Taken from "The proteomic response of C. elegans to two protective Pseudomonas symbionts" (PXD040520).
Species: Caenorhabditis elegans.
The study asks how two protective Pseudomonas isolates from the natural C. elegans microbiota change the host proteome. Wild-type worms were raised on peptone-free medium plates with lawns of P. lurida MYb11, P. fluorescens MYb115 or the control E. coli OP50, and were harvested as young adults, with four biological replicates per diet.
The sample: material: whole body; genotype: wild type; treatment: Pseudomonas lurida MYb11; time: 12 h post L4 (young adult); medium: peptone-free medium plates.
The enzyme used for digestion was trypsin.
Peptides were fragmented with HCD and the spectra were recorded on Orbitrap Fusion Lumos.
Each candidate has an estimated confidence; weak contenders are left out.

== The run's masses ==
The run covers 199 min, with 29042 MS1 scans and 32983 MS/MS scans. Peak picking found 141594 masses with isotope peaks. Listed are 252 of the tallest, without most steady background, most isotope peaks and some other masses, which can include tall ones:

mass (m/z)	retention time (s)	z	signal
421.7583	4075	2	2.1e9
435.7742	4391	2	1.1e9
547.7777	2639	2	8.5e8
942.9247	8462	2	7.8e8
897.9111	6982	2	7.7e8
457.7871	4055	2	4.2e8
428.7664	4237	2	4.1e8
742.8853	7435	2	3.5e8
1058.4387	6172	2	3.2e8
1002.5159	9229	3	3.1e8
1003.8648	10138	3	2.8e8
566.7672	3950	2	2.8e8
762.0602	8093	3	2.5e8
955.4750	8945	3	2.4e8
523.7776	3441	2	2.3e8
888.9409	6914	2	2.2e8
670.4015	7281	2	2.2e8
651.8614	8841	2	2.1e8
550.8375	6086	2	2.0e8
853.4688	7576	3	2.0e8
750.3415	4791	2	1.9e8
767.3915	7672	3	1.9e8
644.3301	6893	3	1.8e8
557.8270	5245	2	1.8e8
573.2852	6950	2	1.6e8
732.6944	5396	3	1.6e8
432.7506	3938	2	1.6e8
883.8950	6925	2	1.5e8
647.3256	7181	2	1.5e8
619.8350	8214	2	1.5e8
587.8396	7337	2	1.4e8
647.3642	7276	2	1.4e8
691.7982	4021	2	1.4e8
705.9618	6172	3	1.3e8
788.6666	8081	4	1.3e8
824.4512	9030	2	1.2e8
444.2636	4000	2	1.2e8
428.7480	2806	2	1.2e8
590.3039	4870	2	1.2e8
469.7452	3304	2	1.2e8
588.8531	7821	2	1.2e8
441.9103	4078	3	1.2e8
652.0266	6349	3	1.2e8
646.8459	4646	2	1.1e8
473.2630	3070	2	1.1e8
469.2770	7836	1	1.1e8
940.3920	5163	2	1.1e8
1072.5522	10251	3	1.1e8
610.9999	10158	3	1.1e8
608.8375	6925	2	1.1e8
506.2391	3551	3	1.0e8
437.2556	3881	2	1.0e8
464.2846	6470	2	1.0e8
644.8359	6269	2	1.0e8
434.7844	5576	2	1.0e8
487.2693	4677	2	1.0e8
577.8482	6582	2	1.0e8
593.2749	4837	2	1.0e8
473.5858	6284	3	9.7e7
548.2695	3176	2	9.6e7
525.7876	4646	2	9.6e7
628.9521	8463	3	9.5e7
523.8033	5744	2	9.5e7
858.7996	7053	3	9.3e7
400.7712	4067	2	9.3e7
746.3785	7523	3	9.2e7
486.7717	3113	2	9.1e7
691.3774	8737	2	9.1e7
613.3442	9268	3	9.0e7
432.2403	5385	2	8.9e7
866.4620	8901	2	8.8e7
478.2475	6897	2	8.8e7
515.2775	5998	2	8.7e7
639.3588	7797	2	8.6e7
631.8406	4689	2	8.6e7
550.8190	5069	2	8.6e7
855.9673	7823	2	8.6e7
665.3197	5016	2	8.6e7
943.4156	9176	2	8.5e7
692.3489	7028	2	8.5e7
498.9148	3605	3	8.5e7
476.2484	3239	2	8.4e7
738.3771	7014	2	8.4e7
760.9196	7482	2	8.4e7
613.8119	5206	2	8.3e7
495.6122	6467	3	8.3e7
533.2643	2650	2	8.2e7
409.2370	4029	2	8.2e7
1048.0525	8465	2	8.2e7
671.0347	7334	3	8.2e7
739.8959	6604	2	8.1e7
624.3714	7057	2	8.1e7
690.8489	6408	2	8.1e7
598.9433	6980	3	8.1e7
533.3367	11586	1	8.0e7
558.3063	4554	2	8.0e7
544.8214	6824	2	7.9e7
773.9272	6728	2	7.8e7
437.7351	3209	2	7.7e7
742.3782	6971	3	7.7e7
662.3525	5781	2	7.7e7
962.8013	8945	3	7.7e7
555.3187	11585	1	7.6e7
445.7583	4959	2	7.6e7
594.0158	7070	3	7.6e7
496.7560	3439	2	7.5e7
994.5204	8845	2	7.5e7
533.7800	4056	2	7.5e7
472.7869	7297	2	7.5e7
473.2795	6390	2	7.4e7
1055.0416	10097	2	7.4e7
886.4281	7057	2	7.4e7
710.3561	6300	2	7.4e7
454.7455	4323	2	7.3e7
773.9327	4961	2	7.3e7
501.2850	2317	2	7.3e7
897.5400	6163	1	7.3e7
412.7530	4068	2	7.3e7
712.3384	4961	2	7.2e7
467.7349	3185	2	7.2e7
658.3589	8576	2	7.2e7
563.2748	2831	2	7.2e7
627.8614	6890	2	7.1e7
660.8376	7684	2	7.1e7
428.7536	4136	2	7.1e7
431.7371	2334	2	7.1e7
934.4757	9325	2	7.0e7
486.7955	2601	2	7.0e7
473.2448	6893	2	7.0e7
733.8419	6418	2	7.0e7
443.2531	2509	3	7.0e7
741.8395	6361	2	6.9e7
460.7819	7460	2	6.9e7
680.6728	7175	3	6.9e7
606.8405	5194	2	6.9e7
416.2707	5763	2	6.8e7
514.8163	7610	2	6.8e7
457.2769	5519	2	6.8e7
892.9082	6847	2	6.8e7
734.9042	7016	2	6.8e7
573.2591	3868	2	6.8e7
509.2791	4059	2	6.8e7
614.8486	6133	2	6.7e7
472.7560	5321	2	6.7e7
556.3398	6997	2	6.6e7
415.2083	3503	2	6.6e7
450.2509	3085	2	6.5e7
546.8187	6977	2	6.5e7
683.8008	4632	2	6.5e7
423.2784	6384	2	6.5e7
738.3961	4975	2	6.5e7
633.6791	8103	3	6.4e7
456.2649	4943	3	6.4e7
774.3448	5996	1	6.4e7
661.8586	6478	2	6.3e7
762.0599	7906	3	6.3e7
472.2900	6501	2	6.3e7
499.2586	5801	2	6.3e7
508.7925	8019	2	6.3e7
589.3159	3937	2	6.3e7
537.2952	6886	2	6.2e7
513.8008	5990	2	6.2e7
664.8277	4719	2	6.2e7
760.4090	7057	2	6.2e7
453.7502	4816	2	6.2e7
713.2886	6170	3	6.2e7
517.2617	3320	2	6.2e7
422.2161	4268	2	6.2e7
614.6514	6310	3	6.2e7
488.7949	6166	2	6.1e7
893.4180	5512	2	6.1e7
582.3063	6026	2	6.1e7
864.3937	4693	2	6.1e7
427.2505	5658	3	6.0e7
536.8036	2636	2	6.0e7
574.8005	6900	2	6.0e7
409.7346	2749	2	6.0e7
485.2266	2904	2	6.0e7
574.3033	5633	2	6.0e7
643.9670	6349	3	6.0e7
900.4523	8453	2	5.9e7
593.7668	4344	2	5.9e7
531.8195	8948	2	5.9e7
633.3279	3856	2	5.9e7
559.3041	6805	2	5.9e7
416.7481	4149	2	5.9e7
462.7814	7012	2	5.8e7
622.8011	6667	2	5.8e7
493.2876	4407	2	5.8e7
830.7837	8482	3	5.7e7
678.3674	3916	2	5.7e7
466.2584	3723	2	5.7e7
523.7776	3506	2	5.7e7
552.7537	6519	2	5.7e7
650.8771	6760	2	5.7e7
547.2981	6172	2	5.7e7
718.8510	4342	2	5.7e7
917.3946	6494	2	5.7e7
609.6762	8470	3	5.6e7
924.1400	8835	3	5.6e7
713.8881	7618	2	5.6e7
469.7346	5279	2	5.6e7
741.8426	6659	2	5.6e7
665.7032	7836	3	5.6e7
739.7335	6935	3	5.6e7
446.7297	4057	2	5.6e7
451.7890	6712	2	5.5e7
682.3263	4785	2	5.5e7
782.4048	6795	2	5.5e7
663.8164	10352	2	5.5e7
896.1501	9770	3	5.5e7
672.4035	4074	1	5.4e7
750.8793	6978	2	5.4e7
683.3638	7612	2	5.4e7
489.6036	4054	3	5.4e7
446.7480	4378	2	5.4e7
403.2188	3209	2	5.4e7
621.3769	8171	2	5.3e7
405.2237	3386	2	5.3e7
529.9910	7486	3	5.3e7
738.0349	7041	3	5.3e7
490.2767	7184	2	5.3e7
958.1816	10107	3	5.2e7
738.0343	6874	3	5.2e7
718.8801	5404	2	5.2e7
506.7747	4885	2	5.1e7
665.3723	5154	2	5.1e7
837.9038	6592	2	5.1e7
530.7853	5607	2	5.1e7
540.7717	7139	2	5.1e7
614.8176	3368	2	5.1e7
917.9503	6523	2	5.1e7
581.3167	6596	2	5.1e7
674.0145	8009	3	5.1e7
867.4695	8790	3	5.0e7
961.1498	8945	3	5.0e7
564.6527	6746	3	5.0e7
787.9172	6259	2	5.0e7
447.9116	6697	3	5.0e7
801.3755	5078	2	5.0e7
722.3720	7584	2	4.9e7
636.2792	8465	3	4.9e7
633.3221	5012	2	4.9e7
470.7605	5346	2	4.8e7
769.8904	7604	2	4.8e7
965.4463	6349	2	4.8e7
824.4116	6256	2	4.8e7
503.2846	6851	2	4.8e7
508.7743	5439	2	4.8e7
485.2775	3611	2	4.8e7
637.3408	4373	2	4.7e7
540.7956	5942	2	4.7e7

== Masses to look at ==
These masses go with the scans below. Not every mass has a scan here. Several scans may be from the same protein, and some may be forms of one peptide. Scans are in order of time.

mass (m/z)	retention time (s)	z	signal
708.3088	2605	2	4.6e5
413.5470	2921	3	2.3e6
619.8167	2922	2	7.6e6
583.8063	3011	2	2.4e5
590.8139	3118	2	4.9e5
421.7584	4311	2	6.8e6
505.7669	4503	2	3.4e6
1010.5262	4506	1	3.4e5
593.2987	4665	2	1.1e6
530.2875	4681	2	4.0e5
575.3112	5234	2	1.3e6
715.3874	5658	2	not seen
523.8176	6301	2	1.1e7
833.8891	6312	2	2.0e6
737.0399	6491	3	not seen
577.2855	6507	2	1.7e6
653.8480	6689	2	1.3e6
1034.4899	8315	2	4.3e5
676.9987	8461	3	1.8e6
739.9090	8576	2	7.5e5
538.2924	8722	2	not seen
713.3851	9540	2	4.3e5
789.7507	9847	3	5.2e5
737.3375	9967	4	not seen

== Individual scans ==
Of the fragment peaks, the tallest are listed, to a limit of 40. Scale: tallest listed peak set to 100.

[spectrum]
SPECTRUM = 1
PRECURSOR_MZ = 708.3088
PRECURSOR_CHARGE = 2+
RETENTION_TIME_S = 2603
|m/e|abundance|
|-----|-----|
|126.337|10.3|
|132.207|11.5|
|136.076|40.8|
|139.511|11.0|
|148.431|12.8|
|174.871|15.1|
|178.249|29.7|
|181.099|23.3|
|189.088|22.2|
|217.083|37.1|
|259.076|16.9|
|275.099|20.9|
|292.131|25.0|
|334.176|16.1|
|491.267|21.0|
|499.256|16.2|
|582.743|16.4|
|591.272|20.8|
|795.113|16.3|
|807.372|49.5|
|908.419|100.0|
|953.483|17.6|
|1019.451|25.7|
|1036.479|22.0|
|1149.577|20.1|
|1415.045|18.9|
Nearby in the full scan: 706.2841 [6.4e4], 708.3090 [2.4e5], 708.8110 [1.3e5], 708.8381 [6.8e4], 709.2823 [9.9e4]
Possible identities:
  SEYQTSNDAC(cam)IK | 0.90
Protein: Argonaute protein wago-4 (wago-4, O62275)
Assignments: {"136.076": "Imm-Y", "189.088": "a2", "217.083": "b2", "292.131": "YQ internal", "491.267": "y4", "591.272": "y10-H2O++", "807.372": "y7", "908.419": "y8", "1019.451": "y9-NH3", "1036.479": "y9"}

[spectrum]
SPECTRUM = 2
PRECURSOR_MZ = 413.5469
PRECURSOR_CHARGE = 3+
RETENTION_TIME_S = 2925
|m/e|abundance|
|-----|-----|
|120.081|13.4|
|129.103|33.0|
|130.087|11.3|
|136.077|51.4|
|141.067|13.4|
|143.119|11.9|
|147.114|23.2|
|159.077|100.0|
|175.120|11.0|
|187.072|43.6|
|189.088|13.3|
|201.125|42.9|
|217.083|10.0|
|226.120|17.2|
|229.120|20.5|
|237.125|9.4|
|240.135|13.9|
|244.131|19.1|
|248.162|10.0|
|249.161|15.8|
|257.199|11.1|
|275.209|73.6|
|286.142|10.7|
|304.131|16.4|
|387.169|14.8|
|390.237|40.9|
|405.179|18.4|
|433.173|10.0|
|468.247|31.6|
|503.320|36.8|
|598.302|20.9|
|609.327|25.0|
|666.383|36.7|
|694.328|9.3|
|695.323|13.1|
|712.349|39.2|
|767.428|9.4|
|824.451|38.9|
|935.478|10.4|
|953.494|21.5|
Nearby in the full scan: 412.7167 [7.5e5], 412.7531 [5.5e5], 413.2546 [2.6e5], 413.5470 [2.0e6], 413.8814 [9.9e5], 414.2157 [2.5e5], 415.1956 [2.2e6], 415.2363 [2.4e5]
Possible identities:
  DAVEGTYIDKK | 0.99
Protein: Small ribosomal subunit protein uS17 (rps-11, Q20206)
Assignments: {"129.103": "y1-H2O", "130.087": "y1-NH3", "136.077": "Imm-Y", "147.114": "y1", "159.077": "a2", "187.072": "b2", "201.125": "VE-CO internal", "229.120": "VE internal", "244.131": "DK internal", "257.199": "y2-H2O", "275.209": "y2", "286.142": "b3", "390.237": "y3", "468.247": "y8-H2O++", "503.320": "y4", "666.383": "y5", "767.428": "y6", "824.451": "y7", "935.478": "y8-H2O", "953.494": "y8"}

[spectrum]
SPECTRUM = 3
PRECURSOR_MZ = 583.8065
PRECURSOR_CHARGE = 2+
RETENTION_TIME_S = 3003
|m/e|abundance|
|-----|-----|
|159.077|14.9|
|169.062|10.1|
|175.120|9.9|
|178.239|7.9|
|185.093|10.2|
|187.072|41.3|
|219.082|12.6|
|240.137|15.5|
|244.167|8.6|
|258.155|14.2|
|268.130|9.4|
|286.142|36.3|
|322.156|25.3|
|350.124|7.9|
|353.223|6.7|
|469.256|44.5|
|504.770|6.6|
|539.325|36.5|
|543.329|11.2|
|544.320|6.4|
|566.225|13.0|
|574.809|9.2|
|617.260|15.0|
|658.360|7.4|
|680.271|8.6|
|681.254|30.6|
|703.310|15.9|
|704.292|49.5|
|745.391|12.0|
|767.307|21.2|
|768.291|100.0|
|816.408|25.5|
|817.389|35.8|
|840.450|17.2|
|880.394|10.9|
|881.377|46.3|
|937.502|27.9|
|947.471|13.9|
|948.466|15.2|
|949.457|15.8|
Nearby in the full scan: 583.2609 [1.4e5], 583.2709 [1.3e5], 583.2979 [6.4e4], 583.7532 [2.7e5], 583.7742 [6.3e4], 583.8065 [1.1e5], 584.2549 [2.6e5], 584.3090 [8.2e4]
Possible identities:
  SAAPSDVPPTPK | 0.90
Protein: Aggrecan core protein (CELE_T23E7.2, H2KZS2)
Assignments: {"159.077": "b2", "240.137": "AAP internal", "244.167": "y2", "469.256": "y9++", "504.770": "y10++", "539.325": "y5", "574.809": "precursor-H2O++", "840.450": "y8", "937.502": "y9"}
Probably mixed in: AM(ox)MASDSPAIR/2 at m/z 583.27, with y1 175.120, b2 219.082, b3 350.124, y5 543.329, y6 658.360, y7 745.391, y9 947.471

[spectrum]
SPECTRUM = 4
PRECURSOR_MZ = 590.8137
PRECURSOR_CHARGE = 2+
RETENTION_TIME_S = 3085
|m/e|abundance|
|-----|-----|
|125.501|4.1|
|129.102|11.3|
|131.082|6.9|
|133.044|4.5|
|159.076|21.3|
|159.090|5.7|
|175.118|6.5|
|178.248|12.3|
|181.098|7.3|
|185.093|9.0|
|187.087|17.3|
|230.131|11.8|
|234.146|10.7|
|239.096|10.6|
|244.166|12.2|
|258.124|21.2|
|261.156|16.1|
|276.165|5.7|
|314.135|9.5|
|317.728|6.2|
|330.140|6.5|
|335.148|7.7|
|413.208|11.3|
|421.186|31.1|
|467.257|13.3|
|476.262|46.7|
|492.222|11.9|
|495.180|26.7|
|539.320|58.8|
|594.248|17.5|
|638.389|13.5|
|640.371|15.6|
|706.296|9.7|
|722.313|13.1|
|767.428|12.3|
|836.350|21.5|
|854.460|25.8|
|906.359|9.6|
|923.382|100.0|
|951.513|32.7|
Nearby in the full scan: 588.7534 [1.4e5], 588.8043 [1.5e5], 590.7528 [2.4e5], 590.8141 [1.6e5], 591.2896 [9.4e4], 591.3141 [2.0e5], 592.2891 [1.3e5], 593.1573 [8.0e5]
Possible identities:
  SAAPSEVPPTPK | 0.99
Protein: Aggrecan core protein (CELE_T23E7.2, H2KZS2)
Assignments: {"129.102": "y1-H2O", "131.082": "a2", "159.076": "b2", "244.166": "y2", "314.135": "PSE internal", "467.257": "y9-H2O++", "476.262": "y9++", "539.320": "y5", "638.389": "y6", "767.428": "y7", "854.460": "y8", "951.513": "y9"}
Probably mixed in: AWSNQVC(cam)C(cam)R/2 at m/z 590.75, with y1 175.118, b2 258.124, y2 335.148, y3 495.180, y4 594.248, y6 836.350, y7 923.382

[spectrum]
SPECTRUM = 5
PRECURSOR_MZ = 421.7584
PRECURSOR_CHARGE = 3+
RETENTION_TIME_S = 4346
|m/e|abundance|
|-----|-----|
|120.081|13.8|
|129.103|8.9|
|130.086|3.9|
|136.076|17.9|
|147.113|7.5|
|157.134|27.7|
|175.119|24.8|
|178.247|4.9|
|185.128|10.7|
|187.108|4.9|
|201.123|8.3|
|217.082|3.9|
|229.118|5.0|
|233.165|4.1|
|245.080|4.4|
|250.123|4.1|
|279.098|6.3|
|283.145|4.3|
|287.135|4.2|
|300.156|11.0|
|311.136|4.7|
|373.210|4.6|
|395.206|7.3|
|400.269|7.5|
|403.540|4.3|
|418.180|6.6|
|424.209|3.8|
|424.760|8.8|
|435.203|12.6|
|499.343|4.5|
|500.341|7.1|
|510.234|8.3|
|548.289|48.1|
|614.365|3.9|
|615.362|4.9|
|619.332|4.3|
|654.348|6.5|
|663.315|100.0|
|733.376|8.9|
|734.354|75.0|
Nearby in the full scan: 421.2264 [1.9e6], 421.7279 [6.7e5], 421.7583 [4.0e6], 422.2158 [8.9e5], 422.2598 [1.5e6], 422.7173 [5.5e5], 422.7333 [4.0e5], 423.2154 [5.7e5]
Possible identities: not identified

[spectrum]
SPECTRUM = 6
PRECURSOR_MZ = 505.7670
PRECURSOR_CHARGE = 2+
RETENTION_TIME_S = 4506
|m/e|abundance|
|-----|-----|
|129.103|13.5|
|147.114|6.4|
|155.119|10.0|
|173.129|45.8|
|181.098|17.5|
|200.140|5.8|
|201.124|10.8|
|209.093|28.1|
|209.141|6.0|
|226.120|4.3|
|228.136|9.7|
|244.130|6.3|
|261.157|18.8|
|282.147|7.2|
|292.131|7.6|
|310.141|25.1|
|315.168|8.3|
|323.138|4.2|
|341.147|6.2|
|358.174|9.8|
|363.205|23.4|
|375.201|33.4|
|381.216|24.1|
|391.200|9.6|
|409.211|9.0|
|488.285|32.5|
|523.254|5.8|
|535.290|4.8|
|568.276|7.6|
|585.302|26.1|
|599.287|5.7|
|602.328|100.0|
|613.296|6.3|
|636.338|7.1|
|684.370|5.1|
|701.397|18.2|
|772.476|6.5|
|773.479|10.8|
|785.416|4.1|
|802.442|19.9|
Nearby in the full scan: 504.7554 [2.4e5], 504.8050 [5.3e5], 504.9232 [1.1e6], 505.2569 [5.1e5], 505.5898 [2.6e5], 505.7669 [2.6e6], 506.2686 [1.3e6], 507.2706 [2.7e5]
Possible identities:
  (pyro)-QPTVNLNNK | 0.99
Protein: Small ribosomal subunit protein uS17 (rps-11, Q20206)
Assignments: {"129.103": "y1-H2O", "147.114": "y1", "173.129": "TV-CO internal", "181.098": "a2", "200.140": "NL-CO internal", "201.124": "TV internal", "209.093": "b2", "228.136": "NL internal", "244.130": "y2-NH3", "261.157": "y2", "282.147": "a3", "292.131": "b3-H2O", "310.141": "b3", "315.168": "TVN internal", "358.174": "y3-NH3", "375.201": "y3", "381.216": "a4", "391.200": "b4-H2O", "409.211": "b4", "488.285": "y4", "523.254": "b5", "585.302": "y5-NH3", "602.328": "y5", "636.338": "b6", "684.370": "y6-NH3", "701.397": "y6", "785.416": "y7-NH3", "802.442": "y7"}

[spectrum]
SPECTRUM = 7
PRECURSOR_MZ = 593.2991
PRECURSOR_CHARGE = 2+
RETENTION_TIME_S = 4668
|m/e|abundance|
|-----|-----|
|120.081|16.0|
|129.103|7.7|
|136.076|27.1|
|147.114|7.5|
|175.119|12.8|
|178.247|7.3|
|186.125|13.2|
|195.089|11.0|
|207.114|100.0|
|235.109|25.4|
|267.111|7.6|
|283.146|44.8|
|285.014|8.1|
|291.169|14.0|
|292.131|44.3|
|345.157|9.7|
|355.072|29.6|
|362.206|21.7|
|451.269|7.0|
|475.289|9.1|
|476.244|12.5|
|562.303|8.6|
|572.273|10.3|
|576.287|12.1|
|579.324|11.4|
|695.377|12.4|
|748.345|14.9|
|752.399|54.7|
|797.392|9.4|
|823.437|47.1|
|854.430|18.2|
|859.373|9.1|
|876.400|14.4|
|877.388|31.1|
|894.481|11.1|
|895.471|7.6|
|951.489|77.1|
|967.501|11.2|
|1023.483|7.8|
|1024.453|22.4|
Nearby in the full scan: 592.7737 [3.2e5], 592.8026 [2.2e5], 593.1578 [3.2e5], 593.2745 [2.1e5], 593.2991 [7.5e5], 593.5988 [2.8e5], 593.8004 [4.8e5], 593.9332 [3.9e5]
Possible identities:
  SFGAAGGYIAGSK | 0.99
Protein: Serine palmitoyltransferase 2 (sptl-2, Q20375)
Assignments: {"120.081": "Imm-F", "129.103": "y1-H2O", "136.076": "Imm-Y", "147.114": "y1", "207.114": "a2", "235.109": "b2", "291.169": "y3", "292.131": "b3", "345.157": "b4-H2O", "362.206": "y4", "475.289": "y5", "695.377": "y7", "752.399": "y8", "823.437": "y9", "894.481": "y10", "951.489": "y11"}

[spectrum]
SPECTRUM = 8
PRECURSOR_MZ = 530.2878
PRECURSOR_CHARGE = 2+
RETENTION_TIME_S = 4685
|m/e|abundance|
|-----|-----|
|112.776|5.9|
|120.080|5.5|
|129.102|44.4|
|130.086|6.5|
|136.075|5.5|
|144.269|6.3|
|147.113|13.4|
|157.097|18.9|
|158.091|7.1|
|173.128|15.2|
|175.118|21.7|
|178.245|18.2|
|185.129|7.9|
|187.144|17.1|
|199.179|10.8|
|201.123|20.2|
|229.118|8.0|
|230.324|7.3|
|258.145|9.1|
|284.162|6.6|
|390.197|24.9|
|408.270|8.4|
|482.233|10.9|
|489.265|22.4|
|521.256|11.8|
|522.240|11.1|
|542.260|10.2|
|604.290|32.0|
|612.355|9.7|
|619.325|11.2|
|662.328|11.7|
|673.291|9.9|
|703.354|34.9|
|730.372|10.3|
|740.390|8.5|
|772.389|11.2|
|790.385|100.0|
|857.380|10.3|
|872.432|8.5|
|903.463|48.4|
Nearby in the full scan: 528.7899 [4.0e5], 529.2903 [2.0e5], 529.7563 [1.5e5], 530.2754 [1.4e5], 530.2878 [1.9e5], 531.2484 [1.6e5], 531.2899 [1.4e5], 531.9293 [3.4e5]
Possible identities:
  GVLSVDVNEK | 0.99
Protein: Kinesin-like protein klp-12 (klp-12, G5EGS3)
Assignments: {"129.102": "a2", "130.086": "y1-NH3", "147.113": "y1", "157.097": "b2", "173.128": "LS-CO internal", "201.123": "LS internal", "258.145": "y2-H2O", "390.197": "y3", "489.265": "y4", "604.290": "y5", "703.354": "y6", "772.389": "y7-H2O", "790.385": "y7", "903.463": "y8"}

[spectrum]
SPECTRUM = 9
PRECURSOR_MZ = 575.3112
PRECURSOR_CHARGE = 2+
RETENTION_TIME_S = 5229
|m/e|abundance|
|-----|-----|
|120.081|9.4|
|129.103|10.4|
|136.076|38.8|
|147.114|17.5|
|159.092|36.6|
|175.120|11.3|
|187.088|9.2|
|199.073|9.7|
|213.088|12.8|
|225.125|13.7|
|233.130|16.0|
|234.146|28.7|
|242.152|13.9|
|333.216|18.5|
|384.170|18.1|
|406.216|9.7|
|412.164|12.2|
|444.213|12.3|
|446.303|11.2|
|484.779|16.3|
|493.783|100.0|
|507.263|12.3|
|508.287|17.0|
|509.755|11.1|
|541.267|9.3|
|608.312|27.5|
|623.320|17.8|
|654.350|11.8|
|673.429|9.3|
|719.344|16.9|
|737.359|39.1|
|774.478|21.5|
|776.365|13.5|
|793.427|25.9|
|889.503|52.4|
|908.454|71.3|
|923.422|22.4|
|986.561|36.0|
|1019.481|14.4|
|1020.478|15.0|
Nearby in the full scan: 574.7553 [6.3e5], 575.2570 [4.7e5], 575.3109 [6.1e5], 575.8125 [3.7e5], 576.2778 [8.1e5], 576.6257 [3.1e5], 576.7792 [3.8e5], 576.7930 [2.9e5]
Possible identities:
  YPDTNLIVSK | 0.99
Protein: Argonaute protein wago-4 (wago-4, O62275)
Assignments: {"129.103": "y1-H2O", "136.076": "Imm-Y", "147.114": "y1", "213.088": "PD internal", "233.130": "a2", "234.146": "y2", "333.216": "y3", "444.213": "DTNL internal", "446.303": "y4", "484.779": "y9-H2O++", "493.783": "y9++", "541.267": "PDTNL internal", "654.350": "PDTNLI internal", "673.429": "y6", "774.478": "y7", "889.503": "y8", "986.561": "y9"}

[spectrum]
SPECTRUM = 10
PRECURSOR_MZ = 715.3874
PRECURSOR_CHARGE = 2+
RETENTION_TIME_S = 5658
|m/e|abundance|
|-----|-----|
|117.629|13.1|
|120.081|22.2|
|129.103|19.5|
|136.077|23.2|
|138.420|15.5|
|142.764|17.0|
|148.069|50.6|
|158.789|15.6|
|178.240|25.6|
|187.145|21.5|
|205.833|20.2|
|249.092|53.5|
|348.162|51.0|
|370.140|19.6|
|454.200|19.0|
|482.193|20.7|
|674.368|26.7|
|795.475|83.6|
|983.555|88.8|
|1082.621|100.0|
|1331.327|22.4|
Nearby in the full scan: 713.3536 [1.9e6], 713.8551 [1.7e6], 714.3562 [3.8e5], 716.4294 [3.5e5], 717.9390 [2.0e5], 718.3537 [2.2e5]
Possible identities:
  M(ox)TVVSTPPVVEVR | 0.80
Protein: Protein lin-10 (lin-10, O17583), if the peptide is right
Assignments: {"249.092": "b2", "348.162": "b3", "795.475": "y7", "983.555": "y9", "1082.621": "y10"}

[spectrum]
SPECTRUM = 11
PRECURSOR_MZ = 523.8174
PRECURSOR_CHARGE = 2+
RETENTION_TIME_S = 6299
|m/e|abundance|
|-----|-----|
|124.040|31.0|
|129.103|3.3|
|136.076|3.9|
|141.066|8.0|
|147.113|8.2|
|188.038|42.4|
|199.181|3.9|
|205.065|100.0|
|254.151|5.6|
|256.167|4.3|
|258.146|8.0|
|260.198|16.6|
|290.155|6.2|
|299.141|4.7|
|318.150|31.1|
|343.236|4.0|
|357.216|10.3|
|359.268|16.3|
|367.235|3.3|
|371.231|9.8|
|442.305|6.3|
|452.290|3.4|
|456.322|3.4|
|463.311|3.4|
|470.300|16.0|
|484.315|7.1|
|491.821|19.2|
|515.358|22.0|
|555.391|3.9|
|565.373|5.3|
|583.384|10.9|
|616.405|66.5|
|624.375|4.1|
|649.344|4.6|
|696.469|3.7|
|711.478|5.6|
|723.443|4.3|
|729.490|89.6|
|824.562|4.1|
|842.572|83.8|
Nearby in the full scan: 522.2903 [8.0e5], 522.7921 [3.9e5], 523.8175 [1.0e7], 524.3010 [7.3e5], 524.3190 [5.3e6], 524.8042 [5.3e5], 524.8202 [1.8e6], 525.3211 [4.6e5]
Possible identities:
  GM(ox)ILTGVVLK | 0.99
Protein: Small ribosomal subunit protein uS17 (rps-11, Q20206)
Assignments: {"129.103": "y1-H2O", "141.066": "b2-CH4SO", "147.113": "y1", "205.065": "b2", "254.151": "b3-CH4SO", "256.167": "GVV internal", "258.146": "TGV internal", "260.198": "y2", "290.155": "a3", "318.150": "b3", "357.216": "TGVV internal", "359.268": "y3", "367.235": "b4-CH4SO", "371.231": "LTGV internal", "491.821": "precursor-CH4SO++", "515.358": "y5", "616.405": "y6", "624.375": "b7-CH4SO", "711.478": "y7-H2O", "723.443": "b8-CH4SO", "729.490": "y7", "824.562": "y8-H2O", "842.572": "y8"}

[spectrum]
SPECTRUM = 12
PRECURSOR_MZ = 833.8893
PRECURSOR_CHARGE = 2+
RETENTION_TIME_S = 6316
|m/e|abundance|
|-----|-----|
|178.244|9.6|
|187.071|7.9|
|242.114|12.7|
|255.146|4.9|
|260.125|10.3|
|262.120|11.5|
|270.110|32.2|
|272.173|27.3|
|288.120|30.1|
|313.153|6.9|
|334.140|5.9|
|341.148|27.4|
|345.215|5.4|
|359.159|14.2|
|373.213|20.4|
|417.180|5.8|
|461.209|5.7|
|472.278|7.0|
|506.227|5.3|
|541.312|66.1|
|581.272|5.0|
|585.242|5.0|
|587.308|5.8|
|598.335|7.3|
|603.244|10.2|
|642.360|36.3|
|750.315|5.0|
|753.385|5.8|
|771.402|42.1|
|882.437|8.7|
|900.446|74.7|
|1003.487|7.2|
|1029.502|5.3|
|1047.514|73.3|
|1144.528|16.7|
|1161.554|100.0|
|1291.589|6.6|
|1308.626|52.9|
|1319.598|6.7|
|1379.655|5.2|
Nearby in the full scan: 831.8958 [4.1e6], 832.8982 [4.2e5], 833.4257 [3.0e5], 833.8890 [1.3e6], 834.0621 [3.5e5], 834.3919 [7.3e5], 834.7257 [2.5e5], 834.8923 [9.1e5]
Possible identities:
  ADTAFNFEETPATPR | 0.99
Protein: Aggrecan core protein (CELE_T23E7.2, H2KZS2)
Assignments: {"187.071": "b2", "255.146": "y2-NH3", "260.125": "a3", "262.120": "FN internal", "270.110": "b3-H2O", "272.173": "y2", "288.120": "b3", "341.148": "b4-H2O", "359.159": "b4", "506.227": "b5", "541.312": "y5", "603.244": "b6-NH3", "642.360": "y6", "750.315": "b7-NH3", "753.385": "y7-H2O", "771.402": "y7", "882.437": "y8-H2O", "900.446": "y8", "1029.502": "y9-H2O", "1047.514": "y9", "1144.528": "y10-NH3", "1161.554": "y10", "1291.589": "y11-NH3", "1308.626": "y11", "1379.655": "y12"}

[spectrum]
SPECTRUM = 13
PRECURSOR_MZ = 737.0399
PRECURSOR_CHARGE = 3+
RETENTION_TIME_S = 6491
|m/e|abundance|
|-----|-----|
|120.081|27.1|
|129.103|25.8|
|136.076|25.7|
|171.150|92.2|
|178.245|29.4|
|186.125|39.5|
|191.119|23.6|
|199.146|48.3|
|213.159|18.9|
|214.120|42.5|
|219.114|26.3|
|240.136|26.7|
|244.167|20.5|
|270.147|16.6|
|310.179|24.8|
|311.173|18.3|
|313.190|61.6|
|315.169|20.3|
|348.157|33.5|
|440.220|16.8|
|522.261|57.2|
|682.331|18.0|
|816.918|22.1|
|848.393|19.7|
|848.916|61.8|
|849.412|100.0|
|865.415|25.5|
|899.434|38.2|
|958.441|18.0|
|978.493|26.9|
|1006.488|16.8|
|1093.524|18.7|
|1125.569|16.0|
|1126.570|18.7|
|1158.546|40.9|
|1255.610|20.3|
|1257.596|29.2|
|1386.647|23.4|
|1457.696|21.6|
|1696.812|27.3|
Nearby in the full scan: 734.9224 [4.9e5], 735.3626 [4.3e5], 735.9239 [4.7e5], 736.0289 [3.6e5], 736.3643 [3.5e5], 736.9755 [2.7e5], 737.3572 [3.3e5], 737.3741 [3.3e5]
Possible identities:
  VVNVTPAAAEVSLM(ox)EYDEKK | 0.90
Protein: DNaJ domain (Prokaryotic heat shock protein) (dnj-19, O16303)
Assignments: {"129.103": "y1-H2O", "136.076": "Imm-Y", "171.150": "a2", "199.146": "b2", "214.120": "AAA internal", "240.136": "PAA internal", "270.147": "TPA internal", "311.173": "PAAA internal", "313.190": "b3", "315.169": "NVT internal", "682.331": "y5", "816.918": "y15-CH4SO++", "848.916": "y15++", "849.412": "y15++ 13C", "899.434": "y16++", "1158.546": "y9", "1257.596": "y10", "1386.647": "y11", "1457.696": "y12", "1696.812": "y15"}

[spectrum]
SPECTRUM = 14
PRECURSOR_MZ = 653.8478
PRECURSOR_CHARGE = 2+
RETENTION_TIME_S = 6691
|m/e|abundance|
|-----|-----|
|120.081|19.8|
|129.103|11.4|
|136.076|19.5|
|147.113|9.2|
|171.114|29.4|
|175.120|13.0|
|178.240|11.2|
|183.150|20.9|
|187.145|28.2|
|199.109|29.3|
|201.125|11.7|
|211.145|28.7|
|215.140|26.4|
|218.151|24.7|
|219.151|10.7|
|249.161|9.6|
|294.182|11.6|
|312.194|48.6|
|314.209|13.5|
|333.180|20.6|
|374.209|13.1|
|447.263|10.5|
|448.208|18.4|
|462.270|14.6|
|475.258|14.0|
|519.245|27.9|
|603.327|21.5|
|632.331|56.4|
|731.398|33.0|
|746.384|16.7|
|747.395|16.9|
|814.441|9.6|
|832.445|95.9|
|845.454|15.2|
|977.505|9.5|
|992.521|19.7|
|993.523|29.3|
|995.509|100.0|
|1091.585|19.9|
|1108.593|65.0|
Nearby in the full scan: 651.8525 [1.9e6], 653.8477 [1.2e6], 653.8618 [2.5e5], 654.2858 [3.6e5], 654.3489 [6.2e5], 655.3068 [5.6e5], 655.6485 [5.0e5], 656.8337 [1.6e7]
Possible identities:
  TPLYTVLADDAK | 0.99
Protein: Argonaute protein wago-4 (wago-4, O62275)
Assignments: {"129.103": "y1-H2O", "136.076": "Imm-Y", "147.113": "y1", "171.114": "a2", "183.150": "PL-CO internal", "199.109": "b2", "201.125": "y2-NH3", "211.145": "PL internal", "218.151": "y2", "294.182": "b3-H2O", "312.194": "b3", "314.209": "TVL internal", "333.180": "y3", "374.209": "PLY internal", "447.263": "a4", "448.208": "y4", "475.258": "b4", "519.245": "y5", "603.327": "y11++", "632.331": "y6", "731.398": "y7", "814.441": "y8-H2O", "832.445": "y8", "977.505": "y9-H2O", "995.509": "y9", "1108.593": "y10"}

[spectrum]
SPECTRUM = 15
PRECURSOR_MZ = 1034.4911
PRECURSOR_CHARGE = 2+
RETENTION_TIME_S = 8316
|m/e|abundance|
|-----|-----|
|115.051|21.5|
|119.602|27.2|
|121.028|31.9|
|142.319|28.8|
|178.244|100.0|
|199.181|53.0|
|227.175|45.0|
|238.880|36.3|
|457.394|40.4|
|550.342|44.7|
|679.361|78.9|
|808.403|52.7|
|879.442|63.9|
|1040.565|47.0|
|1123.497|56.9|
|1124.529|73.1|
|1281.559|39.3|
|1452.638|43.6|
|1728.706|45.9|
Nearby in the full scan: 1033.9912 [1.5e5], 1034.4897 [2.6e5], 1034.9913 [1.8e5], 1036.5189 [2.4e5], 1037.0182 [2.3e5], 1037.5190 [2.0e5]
Possible identities:
  LLLDC(cam)SEIDEAEQYVNR as its M+1 isotope | 0.90
Protein: COP9 signalosome complex subunit 4 (csn-4, Q9N359)
Assignments: {"199.181": "a2", "227.175": "b2", "679.361": "y5", "808.403": "y6", "879.442": "y7", "1123.497": "y9", "1452.638": "y12"}

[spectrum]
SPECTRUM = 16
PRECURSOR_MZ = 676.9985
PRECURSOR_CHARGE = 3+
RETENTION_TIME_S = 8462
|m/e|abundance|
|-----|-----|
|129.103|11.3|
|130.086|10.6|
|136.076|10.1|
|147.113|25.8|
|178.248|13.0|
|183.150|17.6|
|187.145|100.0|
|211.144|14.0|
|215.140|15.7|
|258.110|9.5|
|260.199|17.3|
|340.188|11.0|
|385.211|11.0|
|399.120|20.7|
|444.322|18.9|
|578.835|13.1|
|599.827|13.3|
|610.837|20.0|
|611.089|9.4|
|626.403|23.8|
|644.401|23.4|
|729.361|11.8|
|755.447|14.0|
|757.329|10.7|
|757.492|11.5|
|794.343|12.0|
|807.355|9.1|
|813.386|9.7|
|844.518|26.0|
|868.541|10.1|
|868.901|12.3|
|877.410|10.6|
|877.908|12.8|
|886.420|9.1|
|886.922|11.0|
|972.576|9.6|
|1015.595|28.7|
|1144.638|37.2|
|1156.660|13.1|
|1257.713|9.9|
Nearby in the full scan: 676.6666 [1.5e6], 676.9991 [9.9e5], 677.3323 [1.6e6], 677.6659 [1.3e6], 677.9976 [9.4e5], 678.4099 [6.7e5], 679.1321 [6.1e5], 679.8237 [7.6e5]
Possible identities: not identified

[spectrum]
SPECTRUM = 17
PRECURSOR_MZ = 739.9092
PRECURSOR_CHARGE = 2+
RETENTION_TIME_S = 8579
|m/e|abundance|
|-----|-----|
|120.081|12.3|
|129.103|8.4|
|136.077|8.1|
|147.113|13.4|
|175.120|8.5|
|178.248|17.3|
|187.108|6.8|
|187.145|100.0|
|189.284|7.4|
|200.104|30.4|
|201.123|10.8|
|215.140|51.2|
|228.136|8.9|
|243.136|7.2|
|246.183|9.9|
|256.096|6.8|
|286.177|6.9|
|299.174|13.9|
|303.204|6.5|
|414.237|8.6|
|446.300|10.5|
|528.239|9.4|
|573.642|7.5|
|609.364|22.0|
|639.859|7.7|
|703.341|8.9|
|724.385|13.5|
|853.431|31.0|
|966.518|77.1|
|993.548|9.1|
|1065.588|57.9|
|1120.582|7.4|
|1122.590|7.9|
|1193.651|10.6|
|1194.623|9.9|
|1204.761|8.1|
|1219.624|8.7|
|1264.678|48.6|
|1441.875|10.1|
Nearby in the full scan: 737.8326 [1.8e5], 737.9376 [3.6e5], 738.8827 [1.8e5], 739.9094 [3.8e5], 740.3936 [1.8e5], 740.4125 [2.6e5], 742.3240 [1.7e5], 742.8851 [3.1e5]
Possible identities:
  TIAQVLEDYSIVK | 0.99
Protein: GPN-loop GTPase 3 (gex-4, Q9XW68)
Assignments: {"129.103": "y1-H2O", "136.077": "Imm-Y", "147.113": "y1", "187.145": "a2", "200.104": "AQ internal", "201.123": "SI internal", "215.140": "b2", "228.136": "QV internal", "243.136": "LE internal", "246.183": "y2", "286.177": "b3", "299.174": "AQV internal", "414.237": "b4", "446.300": "y4", "609.364": "y5", "724.385": "y6", "853.431": "y7", "966.518": "y8", "1065.588": "y9", "1193.651": "y10", "1264.678": "y11"}

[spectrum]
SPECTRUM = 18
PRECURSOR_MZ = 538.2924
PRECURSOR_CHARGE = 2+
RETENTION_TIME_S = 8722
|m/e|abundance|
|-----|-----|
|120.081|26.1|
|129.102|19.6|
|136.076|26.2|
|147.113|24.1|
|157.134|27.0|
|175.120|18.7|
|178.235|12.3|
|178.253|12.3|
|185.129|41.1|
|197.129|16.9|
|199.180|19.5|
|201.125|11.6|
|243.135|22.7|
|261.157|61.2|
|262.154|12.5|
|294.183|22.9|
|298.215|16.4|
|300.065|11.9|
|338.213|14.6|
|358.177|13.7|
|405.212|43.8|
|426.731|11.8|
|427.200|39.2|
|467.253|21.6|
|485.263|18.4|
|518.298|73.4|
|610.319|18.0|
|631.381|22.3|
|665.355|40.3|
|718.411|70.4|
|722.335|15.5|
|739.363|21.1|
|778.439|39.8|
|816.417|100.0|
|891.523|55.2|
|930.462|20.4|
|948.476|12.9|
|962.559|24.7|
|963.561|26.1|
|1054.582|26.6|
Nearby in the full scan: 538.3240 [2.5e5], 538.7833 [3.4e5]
Possible identities:
  (pyro)-QFVSLITER | 0.99
Protein: COP9 signalosome complex subunit 4 (csn-4, Q9N359)
Assignments: {"120.081": "Imm-F", "175.120": "y1", "358.177": "b3", "405.212": "y3", "427.200": "b4-H2O", "518.298": "y4", "631.381": "y5", "718.411": "y6"}

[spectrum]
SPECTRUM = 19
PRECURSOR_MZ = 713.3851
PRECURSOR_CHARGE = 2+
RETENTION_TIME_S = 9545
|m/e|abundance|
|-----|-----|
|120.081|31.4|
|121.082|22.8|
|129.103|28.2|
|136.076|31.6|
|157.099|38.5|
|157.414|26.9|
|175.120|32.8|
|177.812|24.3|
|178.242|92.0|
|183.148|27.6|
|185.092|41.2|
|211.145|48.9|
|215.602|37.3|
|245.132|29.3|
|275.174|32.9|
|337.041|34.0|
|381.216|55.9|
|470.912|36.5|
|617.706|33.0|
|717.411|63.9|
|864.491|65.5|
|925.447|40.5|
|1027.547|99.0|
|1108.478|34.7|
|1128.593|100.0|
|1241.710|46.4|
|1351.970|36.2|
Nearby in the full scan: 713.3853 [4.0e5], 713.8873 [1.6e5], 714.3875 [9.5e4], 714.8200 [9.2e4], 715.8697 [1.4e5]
Possible identities:
  SPLTYFSELLAGK | 0.99
Protein: ATP-dependent zinc metalloprotease YME1 homolog (ymel-1, P54813)
Assignments: {"120.081": "Imm-F", "129.103": "y1-H2O", "136.076": "Imm-Y", "157.099": "a2", "183.148": "PL-CO internal", "185.092": "b2", "211.145": "PL internal", "275.174": "y3", "381.216": "b4-H2O", "717.411": "y7", "864.491": "y8", "925.447": "b8", "1027.547": "y9", "1128.593": "y10"}

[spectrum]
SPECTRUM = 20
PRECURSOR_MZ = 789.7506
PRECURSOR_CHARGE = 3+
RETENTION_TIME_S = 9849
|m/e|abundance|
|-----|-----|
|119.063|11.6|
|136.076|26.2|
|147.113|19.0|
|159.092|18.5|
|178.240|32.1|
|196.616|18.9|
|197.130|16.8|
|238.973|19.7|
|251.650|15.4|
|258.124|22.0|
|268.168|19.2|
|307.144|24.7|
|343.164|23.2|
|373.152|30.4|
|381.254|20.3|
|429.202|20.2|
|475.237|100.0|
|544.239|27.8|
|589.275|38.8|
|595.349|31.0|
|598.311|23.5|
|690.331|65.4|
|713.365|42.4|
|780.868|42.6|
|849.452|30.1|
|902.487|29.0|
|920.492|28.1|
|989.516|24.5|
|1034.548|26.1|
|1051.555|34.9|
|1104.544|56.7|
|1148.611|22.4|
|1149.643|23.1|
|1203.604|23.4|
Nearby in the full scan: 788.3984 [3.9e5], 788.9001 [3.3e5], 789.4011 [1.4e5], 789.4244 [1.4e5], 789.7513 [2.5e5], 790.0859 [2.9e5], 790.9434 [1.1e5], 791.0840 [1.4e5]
Possible identities:
  AWDLNIAPGILVDSIVTNPAC(cam)K | 0.99
Protein: Argonaute protein wago-4 (wago-4, O62275)
Assignments: {"147.113": "y1", "159.092": "Imm-W", "258.124": "b2", "268.168": "PGI internal", "307.144": "y2", "343.164": "DLN internal", "373.152": "b3", "381.254": "PGIL internal", "475.237": "y4", "589.275": "y5", "595.349": "PGILVD internal", "690.331": "y6", "713.365": "b6", "902.487": "y8", "989.516": "y9", "1034.548": "b10-NH3", "1051.555": "b10", "1104.544": "y10", "1148.611": "y21++", "1203.604": "y11"}

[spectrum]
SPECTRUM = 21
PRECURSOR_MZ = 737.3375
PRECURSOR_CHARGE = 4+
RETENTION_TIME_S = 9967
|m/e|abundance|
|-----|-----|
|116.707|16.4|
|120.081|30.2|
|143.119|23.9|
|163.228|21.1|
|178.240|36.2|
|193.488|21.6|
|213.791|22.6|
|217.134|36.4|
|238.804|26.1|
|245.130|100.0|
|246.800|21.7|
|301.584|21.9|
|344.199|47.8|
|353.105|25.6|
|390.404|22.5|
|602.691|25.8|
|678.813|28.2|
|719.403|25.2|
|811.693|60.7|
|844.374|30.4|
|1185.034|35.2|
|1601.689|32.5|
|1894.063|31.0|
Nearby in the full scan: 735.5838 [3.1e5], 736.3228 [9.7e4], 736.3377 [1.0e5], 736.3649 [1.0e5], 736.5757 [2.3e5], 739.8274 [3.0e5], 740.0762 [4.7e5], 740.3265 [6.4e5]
Possible identities: no peptide assigned

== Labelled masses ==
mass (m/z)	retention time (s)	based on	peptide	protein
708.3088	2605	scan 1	SEYQTSNDAC(cam)IK	wago-4
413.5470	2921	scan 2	DAVEGTYIDKK	rps-11
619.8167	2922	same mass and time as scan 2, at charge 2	DAVEGTYIDKK	rps-11
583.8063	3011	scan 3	SAAPSDVPPTPK	Aggrecan core protein (H2KZS2)
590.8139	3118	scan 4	SAAPSEVPPTPK	Aggrecan core protein (H2KZS2)
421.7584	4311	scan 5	not assigned	-
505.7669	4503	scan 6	(pyro)-QPTVNLNNK	rps-11
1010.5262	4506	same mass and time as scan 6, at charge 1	(pyro)-QPTVNLNNK	rps-11
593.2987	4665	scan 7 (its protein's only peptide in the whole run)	SFGAAGGYIAGSK	sptl-2 (rests on one peptide)
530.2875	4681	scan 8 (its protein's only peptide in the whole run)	GVLSVDVNEK	klp-12 (rests on one peptide)
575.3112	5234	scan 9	YPDTNLIVSK	wago-4
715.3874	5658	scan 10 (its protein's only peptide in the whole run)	M(ox)TVVSTPPVVEVR (uncertain)	lin-10, if the peptide is right (rests on one peptide)
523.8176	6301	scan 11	GM(ox)ILTGVVLK	rps-11
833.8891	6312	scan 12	ADTAFNFEETPATPR	Aggrecan core protein (H2KZS2)
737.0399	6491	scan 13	VVNVTPAAAEVSLM(ox)EYDEKK	dnj-19
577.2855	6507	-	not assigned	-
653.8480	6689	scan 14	TPLYTVLADDAK	wago-4
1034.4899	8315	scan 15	LLLDC(cam)SEIDEAEQYVNR as its M+1 isotope	csn-4
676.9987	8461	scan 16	not assigned	-
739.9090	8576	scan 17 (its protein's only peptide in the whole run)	TIAQVLEDYSIVK	gex-4 (rests on one peptide)
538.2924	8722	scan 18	(pyro)-QFVSLITER	csn-4
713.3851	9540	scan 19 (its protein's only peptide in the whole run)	SPLTYFSELLAGK	ymel-1 (rests on one peptide)
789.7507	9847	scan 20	AWDLNIAPGILVDSIVTNPAC(cam)K	wago-4
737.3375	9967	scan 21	not assigned	-

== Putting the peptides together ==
- Scans 1, 9, 14 and 20: 4 peptides of Argonaute protein wago-4 (wago-4, O62275). These scans cover residues 35-46, 402-411, 831-852 and 868-879 of its 965 residues.
- Scans 2, 6 and 11: 3 peptides of Small ribosomal subunit protein uS17 (rps-11, Q20206). These scans cover residues 12-20, 46-56 and 67-76 of its 155 residues.
- Scans 3, 4 and 12: 3 peptides of Aggrecan core protein (CELE_T23E7.2, H2KZS2). These scans cover residues 315-326, 375-386 and 435-449 of its 988 residues.
- Scans 15 and 18: 2 peptides of COP9 signalosome complex subunit 4 (csn-4, Q9N359). These scans cover residues 69-77 and 166-182 of its 412 residues.